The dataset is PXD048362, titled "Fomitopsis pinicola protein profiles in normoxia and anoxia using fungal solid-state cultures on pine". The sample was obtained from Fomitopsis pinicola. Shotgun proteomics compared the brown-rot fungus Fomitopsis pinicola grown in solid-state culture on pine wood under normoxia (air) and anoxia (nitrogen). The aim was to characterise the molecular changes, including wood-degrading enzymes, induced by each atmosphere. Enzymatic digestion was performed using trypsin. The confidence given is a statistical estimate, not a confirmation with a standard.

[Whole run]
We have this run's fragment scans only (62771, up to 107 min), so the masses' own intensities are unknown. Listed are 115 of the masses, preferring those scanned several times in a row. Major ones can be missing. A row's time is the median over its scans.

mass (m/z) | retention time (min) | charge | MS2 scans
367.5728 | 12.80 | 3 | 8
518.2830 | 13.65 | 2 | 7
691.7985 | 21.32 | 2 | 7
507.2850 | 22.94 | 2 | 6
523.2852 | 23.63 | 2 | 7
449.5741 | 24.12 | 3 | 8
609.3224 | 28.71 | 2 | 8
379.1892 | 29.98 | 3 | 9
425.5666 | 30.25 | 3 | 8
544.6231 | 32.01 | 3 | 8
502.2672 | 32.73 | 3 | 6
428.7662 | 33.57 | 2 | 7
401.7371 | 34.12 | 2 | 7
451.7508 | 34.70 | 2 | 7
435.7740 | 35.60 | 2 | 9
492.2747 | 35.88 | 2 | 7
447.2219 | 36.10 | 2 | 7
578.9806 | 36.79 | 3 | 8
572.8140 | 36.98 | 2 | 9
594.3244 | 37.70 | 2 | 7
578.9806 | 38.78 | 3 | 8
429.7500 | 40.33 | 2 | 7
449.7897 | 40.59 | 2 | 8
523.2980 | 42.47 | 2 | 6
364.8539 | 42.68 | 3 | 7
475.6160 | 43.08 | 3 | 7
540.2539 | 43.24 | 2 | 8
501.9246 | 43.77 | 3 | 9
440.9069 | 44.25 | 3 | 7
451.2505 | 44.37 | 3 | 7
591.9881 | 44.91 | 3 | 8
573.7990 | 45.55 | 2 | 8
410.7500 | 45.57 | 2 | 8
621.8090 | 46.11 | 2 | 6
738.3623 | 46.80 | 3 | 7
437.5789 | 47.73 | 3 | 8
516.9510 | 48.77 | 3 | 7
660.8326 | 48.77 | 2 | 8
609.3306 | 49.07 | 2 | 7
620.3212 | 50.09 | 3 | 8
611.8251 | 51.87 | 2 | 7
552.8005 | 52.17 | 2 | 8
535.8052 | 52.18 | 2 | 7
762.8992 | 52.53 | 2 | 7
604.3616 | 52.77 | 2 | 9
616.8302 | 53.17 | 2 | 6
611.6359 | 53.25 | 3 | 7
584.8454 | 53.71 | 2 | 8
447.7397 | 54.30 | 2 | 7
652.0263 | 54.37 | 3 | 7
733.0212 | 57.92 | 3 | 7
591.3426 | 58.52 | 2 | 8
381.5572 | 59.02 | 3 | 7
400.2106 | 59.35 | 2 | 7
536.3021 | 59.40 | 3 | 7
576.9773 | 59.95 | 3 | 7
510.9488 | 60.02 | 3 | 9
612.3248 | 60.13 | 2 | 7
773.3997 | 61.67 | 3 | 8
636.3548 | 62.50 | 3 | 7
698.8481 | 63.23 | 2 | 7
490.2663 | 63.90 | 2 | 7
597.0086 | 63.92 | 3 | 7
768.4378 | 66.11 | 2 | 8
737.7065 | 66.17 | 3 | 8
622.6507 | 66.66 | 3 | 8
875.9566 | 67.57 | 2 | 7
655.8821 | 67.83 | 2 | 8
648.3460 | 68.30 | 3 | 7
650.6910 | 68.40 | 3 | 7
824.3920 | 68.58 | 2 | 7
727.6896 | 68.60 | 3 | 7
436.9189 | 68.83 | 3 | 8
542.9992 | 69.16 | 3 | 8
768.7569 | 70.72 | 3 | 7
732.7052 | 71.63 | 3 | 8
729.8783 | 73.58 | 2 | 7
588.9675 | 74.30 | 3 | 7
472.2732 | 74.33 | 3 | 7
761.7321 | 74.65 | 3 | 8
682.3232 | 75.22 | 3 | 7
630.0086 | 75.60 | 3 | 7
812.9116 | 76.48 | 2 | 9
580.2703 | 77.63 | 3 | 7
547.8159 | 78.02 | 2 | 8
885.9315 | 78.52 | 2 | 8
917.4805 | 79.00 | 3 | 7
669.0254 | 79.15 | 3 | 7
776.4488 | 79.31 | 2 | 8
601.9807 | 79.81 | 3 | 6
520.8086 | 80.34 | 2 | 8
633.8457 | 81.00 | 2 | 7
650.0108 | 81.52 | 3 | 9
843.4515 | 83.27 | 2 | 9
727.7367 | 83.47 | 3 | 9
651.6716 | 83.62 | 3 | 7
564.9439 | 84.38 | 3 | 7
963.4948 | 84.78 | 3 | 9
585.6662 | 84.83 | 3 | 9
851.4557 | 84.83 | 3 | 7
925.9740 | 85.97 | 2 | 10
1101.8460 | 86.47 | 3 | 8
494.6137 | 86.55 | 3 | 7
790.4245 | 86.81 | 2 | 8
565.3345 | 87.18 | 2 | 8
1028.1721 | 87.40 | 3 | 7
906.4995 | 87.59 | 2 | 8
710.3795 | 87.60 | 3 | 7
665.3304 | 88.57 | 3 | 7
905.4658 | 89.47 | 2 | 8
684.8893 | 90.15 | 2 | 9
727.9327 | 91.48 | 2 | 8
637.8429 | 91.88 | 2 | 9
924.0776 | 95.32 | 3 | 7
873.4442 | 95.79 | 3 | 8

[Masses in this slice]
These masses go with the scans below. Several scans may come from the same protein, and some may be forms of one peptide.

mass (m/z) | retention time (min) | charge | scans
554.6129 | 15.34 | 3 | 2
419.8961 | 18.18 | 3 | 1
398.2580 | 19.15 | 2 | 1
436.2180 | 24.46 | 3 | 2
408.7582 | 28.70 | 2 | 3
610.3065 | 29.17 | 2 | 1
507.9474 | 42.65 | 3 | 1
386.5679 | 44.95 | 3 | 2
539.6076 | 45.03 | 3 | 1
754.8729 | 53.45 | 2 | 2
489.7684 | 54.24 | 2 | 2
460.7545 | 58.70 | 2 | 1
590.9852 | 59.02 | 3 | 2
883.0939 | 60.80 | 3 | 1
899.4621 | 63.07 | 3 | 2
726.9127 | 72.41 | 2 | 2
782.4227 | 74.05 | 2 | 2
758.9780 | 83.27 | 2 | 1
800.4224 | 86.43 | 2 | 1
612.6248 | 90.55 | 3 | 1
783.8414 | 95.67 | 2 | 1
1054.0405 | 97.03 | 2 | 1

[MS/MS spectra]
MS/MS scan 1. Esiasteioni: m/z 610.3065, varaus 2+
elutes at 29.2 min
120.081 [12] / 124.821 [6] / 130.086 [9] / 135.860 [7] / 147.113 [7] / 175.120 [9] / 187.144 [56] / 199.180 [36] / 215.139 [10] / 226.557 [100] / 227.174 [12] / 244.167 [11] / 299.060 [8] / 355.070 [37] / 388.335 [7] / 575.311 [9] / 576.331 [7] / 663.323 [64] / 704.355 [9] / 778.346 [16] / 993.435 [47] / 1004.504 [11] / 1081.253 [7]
Putative peptide: LLSQDPNNYR - 90%
Ion assignments:
ion	m/z
y1	175.120
a2	199.180
b2	227.174
y5	663.323
y6	778.346
y8	993.435

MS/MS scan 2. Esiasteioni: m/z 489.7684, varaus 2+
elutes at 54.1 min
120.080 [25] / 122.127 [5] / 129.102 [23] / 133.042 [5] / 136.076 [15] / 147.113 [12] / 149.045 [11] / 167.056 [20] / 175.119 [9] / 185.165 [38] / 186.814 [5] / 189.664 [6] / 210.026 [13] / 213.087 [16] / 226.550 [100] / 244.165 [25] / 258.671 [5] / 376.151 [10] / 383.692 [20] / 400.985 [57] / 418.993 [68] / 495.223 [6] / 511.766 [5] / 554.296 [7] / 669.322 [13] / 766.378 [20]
Putative peptide: LVPDYFPK - 99%
Ion assignments:
ion	m/z
immonium F	120.080
y1-H2O	129.102
immonium Y	136.076
y1	147.113
a2	185.165
y2	244.165
int PDY	376.151
y6^2	383.692
y4	554.296
y5	669.322
y6	766.378

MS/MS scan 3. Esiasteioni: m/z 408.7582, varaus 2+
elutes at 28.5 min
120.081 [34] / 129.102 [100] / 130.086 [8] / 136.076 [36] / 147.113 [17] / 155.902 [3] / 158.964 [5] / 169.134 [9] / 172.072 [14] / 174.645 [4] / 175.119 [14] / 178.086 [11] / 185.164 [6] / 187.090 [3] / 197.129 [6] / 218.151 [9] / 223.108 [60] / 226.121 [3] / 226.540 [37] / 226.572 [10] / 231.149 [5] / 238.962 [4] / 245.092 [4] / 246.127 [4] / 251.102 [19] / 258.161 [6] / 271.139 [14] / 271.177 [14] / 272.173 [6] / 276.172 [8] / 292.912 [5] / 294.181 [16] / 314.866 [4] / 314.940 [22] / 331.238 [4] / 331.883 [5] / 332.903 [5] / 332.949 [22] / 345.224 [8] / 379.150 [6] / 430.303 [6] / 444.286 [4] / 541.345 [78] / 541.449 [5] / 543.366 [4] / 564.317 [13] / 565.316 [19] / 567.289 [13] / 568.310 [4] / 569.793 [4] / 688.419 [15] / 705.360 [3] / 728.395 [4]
Putative peptide: KFPVLGR - 95%
Ion assignments:
ion	m/z
immonium F	120.081
y1	175.119
b2-H2O	258.161
y5^2	271.177
b2	276.172
y3	345.224
y5	541.345
y6	688.419

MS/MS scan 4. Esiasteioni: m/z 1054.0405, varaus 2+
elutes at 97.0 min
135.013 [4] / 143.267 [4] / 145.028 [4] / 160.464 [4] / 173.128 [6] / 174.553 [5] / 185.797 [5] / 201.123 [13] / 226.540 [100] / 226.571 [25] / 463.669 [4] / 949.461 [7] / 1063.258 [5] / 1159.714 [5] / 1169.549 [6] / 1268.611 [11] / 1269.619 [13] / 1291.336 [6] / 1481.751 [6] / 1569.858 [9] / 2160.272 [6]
Putative peptide: SILSGPAGGVVGYALTSWDEK - 90%
Ion assignments:
ion	m/z
a2	173.128
b2	201.123
y8	949.461
y10	1169.549
y11	1268.611
y11 isotope	1269.619

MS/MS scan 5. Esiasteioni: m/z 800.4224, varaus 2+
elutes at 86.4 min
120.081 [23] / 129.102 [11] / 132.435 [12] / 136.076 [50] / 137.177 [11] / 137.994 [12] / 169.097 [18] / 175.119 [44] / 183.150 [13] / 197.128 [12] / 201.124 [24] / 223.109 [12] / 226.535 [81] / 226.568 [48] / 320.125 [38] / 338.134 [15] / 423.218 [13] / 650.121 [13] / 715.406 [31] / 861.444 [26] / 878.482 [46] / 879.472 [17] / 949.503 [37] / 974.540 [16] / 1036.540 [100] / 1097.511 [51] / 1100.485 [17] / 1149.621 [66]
Putative peptide: YSSILSAYGLALADR - 99%
Ion assignments:
ion	m/z
immonium Y	136.076
y1	175.119
int SI	201.124
a2	223.109
b3-H2O	320.125
b3	338.134
y7	715.406
y8-NH3	861.444
y8	878.482
y9	949.503
y10	1036.540
y11	1149.621

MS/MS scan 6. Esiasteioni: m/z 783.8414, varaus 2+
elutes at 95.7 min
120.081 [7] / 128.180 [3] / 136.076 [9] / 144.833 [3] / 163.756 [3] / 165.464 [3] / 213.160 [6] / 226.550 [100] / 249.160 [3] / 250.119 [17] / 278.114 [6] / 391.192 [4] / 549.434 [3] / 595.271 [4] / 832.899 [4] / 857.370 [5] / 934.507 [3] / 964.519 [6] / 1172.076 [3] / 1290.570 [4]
Putative peptide: NYLDGFFDGFDEK - 90%
Ion assignments:
ion	m/z
immonium F	120.081
immonium Y	136.076
a2	250.119
b2	278.114
b3	391.192
y5	595.271
b7	857.370

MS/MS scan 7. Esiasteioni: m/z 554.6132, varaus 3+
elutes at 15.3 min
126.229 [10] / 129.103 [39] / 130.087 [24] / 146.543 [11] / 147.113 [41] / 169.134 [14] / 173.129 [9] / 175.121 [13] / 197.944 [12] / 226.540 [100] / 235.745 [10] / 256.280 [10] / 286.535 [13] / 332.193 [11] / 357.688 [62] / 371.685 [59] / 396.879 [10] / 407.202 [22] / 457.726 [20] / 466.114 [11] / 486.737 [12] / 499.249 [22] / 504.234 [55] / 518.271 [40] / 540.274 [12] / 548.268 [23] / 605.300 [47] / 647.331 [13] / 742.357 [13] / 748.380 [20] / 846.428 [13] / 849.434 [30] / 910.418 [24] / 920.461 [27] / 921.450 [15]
Putative peptide: no confident match

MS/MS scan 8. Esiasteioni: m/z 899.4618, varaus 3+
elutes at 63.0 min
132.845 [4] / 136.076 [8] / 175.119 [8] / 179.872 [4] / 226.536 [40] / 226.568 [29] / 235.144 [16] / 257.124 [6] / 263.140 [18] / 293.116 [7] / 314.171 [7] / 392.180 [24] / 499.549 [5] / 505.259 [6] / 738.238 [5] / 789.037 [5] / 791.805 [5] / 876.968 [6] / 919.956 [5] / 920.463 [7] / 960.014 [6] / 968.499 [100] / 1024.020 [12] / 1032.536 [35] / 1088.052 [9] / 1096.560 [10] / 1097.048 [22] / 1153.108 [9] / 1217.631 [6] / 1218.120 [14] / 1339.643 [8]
Putative peptide: VYELQQPSSTFYTPENRPTLVAR - 90%
Ion assignments:
ion	m/z
immonium Y	136.076
y1	175.119
a2	235.144
int QQ	257.124
b2	263.140
int YE	293.116
b3	392.180
b4	505.259
y16^2	919.956
y16^2 isotope	920.463
y17^2	968.499
y18-NH3^2	1024.020
y18^2	1032.536
y19-NH3^2	1088.052
y19^2	1096.560
y20^2	1153.108
y21^2	1217.631

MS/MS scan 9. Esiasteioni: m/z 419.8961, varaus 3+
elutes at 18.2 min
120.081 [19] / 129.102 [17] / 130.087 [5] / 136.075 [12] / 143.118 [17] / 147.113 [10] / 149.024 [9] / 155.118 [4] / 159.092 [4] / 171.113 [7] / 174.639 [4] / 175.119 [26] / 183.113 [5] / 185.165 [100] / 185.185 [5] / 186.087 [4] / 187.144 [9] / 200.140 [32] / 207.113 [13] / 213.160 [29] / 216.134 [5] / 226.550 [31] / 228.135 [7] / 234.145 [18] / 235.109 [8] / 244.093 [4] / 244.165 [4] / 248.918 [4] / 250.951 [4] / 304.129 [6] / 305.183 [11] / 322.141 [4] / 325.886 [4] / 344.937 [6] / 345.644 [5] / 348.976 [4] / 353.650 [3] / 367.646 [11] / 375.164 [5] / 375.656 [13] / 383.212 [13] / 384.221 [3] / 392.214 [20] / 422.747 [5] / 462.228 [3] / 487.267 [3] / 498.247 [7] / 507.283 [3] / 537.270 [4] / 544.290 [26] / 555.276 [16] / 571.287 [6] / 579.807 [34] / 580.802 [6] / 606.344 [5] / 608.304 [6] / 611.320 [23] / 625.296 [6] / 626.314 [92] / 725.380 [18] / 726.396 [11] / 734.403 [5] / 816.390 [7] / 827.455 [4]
Putative peptide: VANETMARPIR - 90%
Ion assignments:
ion	m/z
a2	143.118
b2	171.113
y1	175.119
y7^2	422.747
y8^2	487.267
y9^2	544.290
y10^2	579.807
y7-NH3	827.455
Further peaks fit a co-eluting peptide: LVAYSASK, charge 2, m/z 419.74; its peaks: y1 147.113, b2 213.160, y2 234.145, y3 305.183, y4 392.214, y5 555.276, y6 626.314, y7 725.380

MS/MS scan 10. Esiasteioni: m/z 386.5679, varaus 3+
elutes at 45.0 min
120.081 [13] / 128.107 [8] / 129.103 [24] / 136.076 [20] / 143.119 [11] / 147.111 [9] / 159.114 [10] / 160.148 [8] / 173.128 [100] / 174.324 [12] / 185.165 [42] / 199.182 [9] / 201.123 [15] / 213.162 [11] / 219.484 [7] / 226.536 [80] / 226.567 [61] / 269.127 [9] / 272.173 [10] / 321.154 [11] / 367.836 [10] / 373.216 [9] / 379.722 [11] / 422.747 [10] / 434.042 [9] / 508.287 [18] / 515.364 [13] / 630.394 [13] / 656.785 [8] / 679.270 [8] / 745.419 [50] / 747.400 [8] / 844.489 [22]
Putative peptide: SIIVDDIKVR - 99%
Ion assignments:
ion	m/z
a2	173.128
b2	201.123
y6^2	373.216
y7^2	422.747
y4	515.364
y5	630.394
y6	745.419
y7	844.489

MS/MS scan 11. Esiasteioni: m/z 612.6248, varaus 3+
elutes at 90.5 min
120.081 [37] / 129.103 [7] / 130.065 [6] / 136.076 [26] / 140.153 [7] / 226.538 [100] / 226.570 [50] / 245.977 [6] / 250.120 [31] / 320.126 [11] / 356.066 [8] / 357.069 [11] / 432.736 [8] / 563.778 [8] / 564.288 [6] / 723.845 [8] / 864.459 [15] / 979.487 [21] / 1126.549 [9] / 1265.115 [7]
Putative peptide: NYLDGFFDGFDEKLR - 60%
Ion assignments:
ion	m/z
immonium F	120.081
immonium Y	136.076
a2	250.120
int DGF	320.126
y7^2	432.736
y9^2	563.778
y7	864.459
y8	979.487
y9	1126.549

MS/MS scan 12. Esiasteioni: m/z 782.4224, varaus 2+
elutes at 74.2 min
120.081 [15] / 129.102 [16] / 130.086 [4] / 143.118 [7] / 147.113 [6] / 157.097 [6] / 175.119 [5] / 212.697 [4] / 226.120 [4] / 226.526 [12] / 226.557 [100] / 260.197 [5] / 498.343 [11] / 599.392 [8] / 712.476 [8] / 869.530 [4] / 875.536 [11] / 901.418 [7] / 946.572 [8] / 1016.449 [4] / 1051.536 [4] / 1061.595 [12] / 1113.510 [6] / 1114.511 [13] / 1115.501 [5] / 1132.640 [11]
Putative peptide: GVSSTADAYLTPILR - 99%
Ion assignments:
ion	m/z
a2	129.102
b2	157.097
y1	175.119
b3-H2O	226.120
y4	498.343
y5	599.392
y6	712.476
y7	875.536
y8	946.572
y9	1061.595
y10	1132.640

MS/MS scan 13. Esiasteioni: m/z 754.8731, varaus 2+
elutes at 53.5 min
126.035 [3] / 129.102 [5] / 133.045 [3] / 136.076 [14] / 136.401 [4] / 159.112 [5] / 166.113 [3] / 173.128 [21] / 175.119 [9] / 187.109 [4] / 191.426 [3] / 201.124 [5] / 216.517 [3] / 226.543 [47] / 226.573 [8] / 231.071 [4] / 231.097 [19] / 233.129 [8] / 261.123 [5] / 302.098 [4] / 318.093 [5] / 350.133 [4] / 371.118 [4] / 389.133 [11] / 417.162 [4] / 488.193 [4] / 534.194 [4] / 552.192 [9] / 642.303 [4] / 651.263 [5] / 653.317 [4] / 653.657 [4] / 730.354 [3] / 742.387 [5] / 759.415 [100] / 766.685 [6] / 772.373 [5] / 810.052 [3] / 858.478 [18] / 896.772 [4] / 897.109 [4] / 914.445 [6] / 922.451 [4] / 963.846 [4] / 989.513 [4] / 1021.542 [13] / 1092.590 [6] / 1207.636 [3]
Putative peptide: VSDDAYVPGGPIYR - 90%
Ion assignments:
ion	m/z
immonium Y	136.076
a2	159.112
y1	175.119
b2	187.109
int DDA	302.098
int SDD	318.093
int DAY	350.133
int SDDA	389.133
b4	417.162
b5	488.193
b6	651.263
y12-NH3^2	653.317
y7-NH3	742.387
y7	759.415
y8	858.478
y9	1021.542
y10	1092.590

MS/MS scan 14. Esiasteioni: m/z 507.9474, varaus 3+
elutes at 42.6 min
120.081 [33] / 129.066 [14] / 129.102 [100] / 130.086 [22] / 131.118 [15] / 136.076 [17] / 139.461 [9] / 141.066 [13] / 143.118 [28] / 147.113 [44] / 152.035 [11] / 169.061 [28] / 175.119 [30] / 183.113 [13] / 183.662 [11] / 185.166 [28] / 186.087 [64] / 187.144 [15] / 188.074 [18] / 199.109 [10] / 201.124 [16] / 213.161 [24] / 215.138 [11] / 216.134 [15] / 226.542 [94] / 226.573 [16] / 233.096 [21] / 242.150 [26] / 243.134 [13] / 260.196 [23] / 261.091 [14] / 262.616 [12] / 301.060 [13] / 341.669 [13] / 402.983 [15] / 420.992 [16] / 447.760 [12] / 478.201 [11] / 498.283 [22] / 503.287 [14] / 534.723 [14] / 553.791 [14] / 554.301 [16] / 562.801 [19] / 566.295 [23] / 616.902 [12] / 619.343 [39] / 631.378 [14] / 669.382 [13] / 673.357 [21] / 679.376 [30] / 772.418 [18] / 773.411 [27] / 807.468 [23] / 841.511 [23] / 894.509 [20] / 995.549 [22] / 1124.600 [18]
Putative peptide: GQVLETSKIDYIR - 99%
Ion assignments:
ion	m/z
immonium Y	136.076
b2-NH3	169.061
y1	175.119
b2	186.087
y7^2	447.760
y8^2	498.283
y9-H2O^2	553.791
y9^2	562.801
y4	566.295
y10^2	619.343
y5	679.376
y6	807.468
y7	894.509
y8	995.549
y9	1124.600

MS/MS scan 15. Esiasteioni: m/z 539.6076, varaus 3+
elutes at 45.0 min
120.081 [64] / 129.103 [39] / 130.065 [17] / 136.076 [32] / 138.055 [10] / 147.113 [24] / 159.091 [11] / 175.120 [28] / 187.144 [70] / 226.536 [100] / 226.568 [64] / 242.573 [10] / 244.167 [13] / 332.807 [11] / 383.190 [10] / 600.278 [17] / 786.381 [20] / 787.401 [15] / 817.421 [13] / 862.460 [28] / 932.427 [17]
Putative peptide: KKADTTWSVYFDR - 90%
Ion assignments:
ion	m/z
immonium F	120.081
b2^2	129.103
immonium Y	136.076
immonium W	159.091
y1	175.120
y4	600.278
y6	786.381

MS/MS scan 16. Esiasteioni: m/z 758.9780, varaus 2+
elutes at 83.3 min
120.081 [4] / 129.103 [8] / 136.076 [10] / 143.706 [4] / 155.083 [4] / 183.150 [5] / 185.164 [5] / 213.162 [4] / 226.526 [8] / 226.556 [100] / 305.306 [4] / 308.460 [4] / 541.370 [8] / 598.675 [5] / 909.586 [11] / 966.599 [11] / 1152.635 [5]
Putative peptide: VLAGPLGPSLAPAILK - 90%
Ion assignments:
ion	m/z
y1-H2O	129.103
a2	185.164
b2	213.162
y5	541.370
y9	909.586
y10	966.599

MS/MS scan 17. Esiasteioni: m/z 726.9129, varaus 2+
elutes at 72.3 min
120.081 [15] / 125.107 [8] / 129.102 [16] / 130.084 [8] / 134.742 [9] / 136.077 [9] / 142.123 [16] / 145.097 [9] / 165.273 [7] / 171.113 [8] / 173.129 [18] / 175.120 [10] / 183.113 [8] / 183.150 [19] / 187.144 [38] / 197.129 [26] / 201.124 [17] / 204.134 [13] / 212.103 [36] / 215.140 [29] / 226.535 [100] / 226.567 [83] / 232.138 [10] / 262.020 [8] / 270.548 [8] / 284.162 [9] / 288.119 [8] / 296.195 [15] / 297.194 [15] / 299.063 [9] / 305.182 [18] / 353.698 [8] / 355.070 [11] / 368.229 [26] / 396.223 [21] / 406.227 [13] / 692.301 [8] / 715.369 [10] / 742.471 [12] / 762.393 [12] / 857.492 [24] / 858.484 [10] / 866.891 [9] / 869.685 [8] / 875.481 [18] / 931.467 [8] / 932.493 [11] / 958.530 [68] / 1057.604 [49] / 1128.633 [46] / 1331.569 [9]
Putative peptide: GGPLAVTDANLVLGR - 99%
Ion assignments:
ion	m/z
y1	175.120
b3	212.103
y2	232.138
int TDA	288.119
a5	368.229
b5	396.223
y7	742.471
y8	857.492
y9	958.530
y10	1057.604
y11	1128.633

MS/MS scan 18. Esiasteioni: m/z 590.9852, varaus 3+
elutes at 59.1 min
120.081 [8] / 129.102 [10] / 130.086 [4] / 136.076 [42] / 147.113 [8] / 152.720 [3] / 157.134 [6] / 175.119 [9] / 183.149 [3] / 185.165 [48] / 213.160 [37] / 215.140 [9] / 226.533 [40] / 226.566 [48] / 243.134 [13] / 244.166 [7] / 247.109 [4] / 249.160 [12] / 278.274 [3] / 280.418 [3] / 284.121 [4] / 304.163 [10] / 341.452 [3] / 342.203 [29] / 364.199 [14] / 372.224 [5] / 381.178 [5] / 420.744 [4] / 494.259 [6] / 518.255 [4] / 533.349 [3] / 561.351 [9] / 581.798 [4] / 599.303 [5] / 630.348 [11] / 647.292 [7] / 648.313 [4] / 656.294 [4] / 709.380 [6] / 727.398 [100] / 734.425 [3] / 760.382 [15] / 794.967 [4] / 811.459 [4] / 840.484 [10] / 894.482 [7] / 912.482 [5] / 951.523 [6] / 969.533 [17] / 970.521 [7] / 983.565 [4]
Putative peptide: RPPPLYSTVLEVDER - 99%
Ion assignments:
ion	m/z
immonium Y	136.076
y1	175.119
y2	304.163
y4	518.255
b5	561.351
y5	647.292
y6	760.382
b7	811.459
b8-H2O	894.482
b8	912.482
Further peaks fit a co-eluting peptide: VLELPPADLSK, charge 2, m/z 591.34; its peaks: y1 147.113, b2 213.160, b3 342.203, y6 630.348, y7 727.398, y8 840.484

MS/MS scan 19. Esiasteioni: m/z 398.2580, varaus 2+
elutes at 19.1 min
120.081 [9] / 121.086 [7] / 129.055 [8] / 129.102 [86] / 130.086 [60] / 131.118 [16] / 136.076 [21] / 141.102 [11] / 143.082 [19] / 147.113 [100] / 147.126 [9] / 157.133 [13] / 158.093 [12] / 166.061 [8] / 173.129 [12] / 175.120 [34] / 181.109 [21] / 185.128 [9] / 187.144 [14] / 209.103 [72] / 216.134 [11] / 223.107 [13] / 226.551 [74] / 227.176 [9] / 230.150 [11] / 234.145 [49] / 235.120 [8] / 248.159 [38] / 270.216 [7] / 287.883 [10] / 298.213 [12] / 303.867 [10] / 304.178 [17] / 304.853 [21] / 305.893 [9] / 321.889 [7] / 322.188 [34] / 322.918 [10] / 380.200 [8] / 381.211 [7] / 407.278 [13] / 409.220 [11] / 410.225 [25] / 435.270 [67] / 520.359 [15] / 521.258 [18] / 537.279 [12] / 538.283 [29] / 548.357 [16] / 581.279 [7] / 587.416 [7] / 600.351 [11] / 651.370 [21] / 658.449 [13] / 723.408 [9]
Putative peptide: HALLITK - 90%
Ion assignments:
ion	m/z
y1-H2O	129.102
y1-NH3	130.086
y1	147.113
a2	181.109
b2	209.103
y2-H2O	230.150
y2	248.159
int ALL	298.213
b3-H2O	304.178
b3	322.188
a4	407.278
b4	435.270
a5	520.359
b5	548.357
y5	587.416
y6	658.449

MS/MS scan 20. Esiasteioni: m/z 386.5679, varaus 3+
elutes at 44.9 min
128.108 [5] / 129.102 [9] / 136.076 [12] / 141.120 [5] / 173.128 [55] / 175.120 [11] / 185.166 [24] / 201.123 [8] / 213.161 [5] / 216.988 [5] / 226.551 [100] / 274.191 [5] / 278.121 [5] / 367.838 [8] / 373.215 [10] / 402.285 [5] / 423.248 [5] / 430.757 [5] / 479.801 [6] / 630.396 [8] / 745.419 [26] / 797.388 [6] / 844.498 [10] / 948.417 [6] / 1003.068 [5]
Same precursor as scan 10 and at about the same time. Shared peaks include scan 10's b2, y5, y6, y6^2 and y7.
Putative peptide: SIIVDDIKVR - 99%
Ion assignments:
ion	m/z
a2	173.128
y1	175.120
b2	201.123
y2	274.191
y6^2	373.215
y3	402.285
y5	630.396
y6	745.419
y7	844.498

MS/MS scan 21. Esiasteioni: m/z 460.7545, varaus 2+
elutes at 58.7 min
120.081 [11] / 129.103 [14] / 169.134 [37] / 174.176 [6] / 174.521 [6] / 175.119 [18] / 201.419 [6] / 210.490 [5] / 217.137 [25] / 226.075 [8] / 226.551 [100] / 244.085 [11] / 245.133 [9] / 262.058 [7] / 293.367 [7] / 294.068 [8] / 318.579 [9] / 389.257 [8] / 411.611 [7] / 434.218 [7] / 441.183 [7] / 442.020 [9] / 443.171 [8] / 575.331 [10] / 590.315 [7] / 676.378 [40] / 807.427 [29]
Putative peptide: IMTWTLR - 99%
Ion assignments:
ion	m/z
y1	175.119
a2	217.137
b2	245.133
y3	389.257
y4	575.331
y5	676.378
y6	807.427

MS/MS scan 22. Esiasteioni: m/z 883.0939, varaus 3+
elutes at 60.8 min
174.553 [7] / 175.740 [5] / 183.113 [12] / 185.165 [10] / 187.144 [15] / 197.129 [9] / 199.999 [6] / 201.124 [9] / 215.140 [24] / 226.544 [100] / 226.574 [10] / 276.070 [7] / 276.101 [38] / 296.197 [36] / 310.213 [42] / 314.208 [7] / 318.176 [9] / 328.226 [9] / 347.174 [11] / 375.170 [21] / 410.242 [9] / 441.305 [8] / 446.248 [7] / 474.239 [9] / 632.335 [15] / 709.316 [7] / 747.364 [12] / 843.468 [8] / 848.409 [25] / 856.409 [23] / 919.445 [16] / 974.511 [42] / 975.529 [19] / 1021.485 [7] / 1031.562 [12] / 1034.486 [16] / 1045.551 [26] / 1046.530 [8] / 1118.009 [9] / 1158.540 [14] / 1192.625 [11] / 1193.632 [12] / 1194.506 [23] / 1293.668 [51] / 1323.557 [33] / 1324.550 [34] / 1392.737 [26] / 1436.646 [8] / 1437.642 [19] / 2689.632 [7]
Putative peptide: VTLVGYTSDPQAEQHAIQFDENGK - 90%
Ion assignments:
ion	m/z
b2-H2O	183.113
b2	201.124
b3-H2O	296.197
b3	314.208
y3	318.176
y6	709.316
y15^2	856.409
y9	1021.485
y20^2	1118.009
y10	1158.540
Further peaks fit a co-eluting peptide: LTILEC(+57.02)DATDAASVER, charge 2, m/z 882.43; its peaks: b2 215.140, b3 328.226, b4 441.305, y6 632.335, y7 747.364, y8 848.409, y9 919.445, y11 1194.506, y12 1323.557

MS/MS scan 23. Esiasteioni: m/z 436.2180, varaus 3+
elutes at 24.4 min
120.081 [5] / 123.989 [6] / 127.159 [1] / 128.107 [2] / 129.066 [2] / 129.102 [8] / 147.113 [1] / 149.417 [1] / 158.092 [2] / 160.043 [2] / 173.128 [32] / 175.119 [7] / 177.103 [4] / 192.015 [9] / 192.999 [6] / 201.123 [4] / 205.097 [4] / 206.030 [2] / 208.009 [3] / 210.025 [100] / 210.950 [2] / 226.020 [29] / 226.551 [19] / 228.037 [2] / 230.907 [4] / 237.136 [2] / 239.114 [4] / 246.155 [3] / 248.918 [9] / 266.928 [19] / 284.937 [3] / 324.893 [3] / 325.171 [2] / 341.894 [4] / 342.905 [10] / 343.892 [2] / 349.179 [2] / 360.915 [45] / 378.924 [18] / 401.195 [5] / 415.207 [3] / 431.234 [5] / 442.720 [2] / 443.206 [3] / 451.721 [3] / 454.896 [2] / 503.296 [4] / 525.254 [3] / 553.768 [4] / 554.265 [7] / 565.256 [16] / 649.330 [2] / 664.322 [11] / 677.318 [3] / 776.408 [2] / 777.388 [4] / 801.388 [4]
Putative peptide: SIGFTHVSESSR - 50%; else SLGFTHVSESSR - 50%
These differ only by I and L, which have the same mass.
Ion assignments for the leading candidate:
ion	m/z
immonium F	120.081
y1-NH3	158.092
a2	173.128
y1	175.119
b2	201.123
y3	349.179
y7^2	401.195
b8^2	415.207
y8-H2O^2	442.720
y8-NH3^2	443.206
y8^2	451.721
y9^2	525.254
y10^2	553.768
y5	565.256
y6	664.322
y7	801.388

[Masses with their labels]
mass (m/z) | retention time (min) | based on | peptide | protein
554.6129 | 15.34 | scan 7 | unknown | -
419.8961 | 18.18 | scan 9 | VANETMARPIR | 5-oxoprolinase (S8F3H2)
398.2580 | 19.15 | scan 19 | HALLITK | 5-oxoprolinase (S8F3H2)
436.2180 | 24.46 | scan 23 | SIGFTHVSESSR (I or L uncertain) | 5-oxoprolinase (S8F3H2)
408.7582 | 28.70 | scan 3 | KFPVLGR | Succinate dehydrogenase [ubiquinone] cytochrome b small subunit (S8FHQ6)
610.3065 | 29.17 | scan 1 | LLSQDPNNYR | 5-oxoprolinase (S8F3H2)
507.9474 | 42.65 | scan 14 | GQVLETSKIDYIR | 5-oxoprolinase (S8F3H2)
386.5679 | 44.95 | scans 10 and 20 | SIIVDDIKVR | 5-oxoprolinase (S8F3H2)
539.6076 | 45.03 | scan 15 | KKADTTWSVYFDR | 5-oxoprolinase (S8F3H2)
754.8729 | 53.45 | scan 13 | VSDDAYVPGGPIYR | Succinate dehydrogenase [ubiquinone] cytochrome b small subunit (S8FHQ6)
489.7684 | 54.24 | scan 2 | LVPDYFPK | 5-oxoprolinase (S8F3H2)
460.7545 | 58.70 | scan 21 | IMTWTLR | Succinate dehydrogenase [ubiquinone] cytochrome b small subunit (S8FHQ6)
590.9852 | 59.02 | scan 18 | RPPPLYSTVLEVDER | 5-oxoprolinase (S8F3H2)
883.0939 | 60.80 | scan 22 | VTLVGYTSDPQAEQHAIQFDENGK | 5-oxoprolinase (S8F3H2)
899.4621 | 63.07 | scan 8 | VYELQQPSSTFYTPENRPTLVAR | 5-oxoprolinase (S8F3H2)
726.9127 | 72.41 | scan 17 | GGPLAVTDANLVLGR | 5-oxoprolinase (S8F3H2)
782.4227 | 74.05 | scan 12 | GVSSTADAYLTPILR | 5-oxoprolinase (S8F3H2)
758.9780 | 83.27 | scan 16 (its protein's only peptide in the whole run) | VLAGPLGPSLAPAILK | Cytochrome b-c1 complex subunit 7 (S8EP30) (rests on one peptide)
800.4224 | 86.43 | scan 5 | YSSILSAYGLALADR | 5-oxoprolinase (S8F3H2)
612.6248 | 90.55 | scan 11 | NYLDGFFDGFDEKLR (uncertain) | 5-oxoprolinase (S8F3H2), if the peptide is right
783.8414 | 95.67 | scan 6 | NYLDGFFDGFDEK | 5-oxoprolinase (S8F3H2)
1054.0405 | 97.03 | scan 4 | SILSGPAGGVVGYALTSWDEK | 5-oxoprolinase (S8F3H2)

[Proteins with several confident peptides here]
- Scans 1, 2, 4, 5, 6, 8, 9, 10, 12, 14, 15, 17, 18, 19, 20, 22 and 23: 16 peptides of 5-oxoprolinase (FOMPIDRAFT_1038182, S8F3H2, Fomitopsis schrenkii). These scans cover residues 41-50, 72-84, 102-108, 131-169, 249-260, 271-298, 329-349, 430-452, 498-508, 551-588, 662-671 and 699-711 of its 765 residues. Scan 11 may belong here too.
- Scans 3, 13 and 21: 3 peptides of Succinate dehydrogenase [ubiquinone] cytochrome b small subunit (FOMPIDRAFT_1037709, S8FHQ6, Fomitopsis schrenkii). These scans cover residues 34-47 and 124-137 of its 167 residues.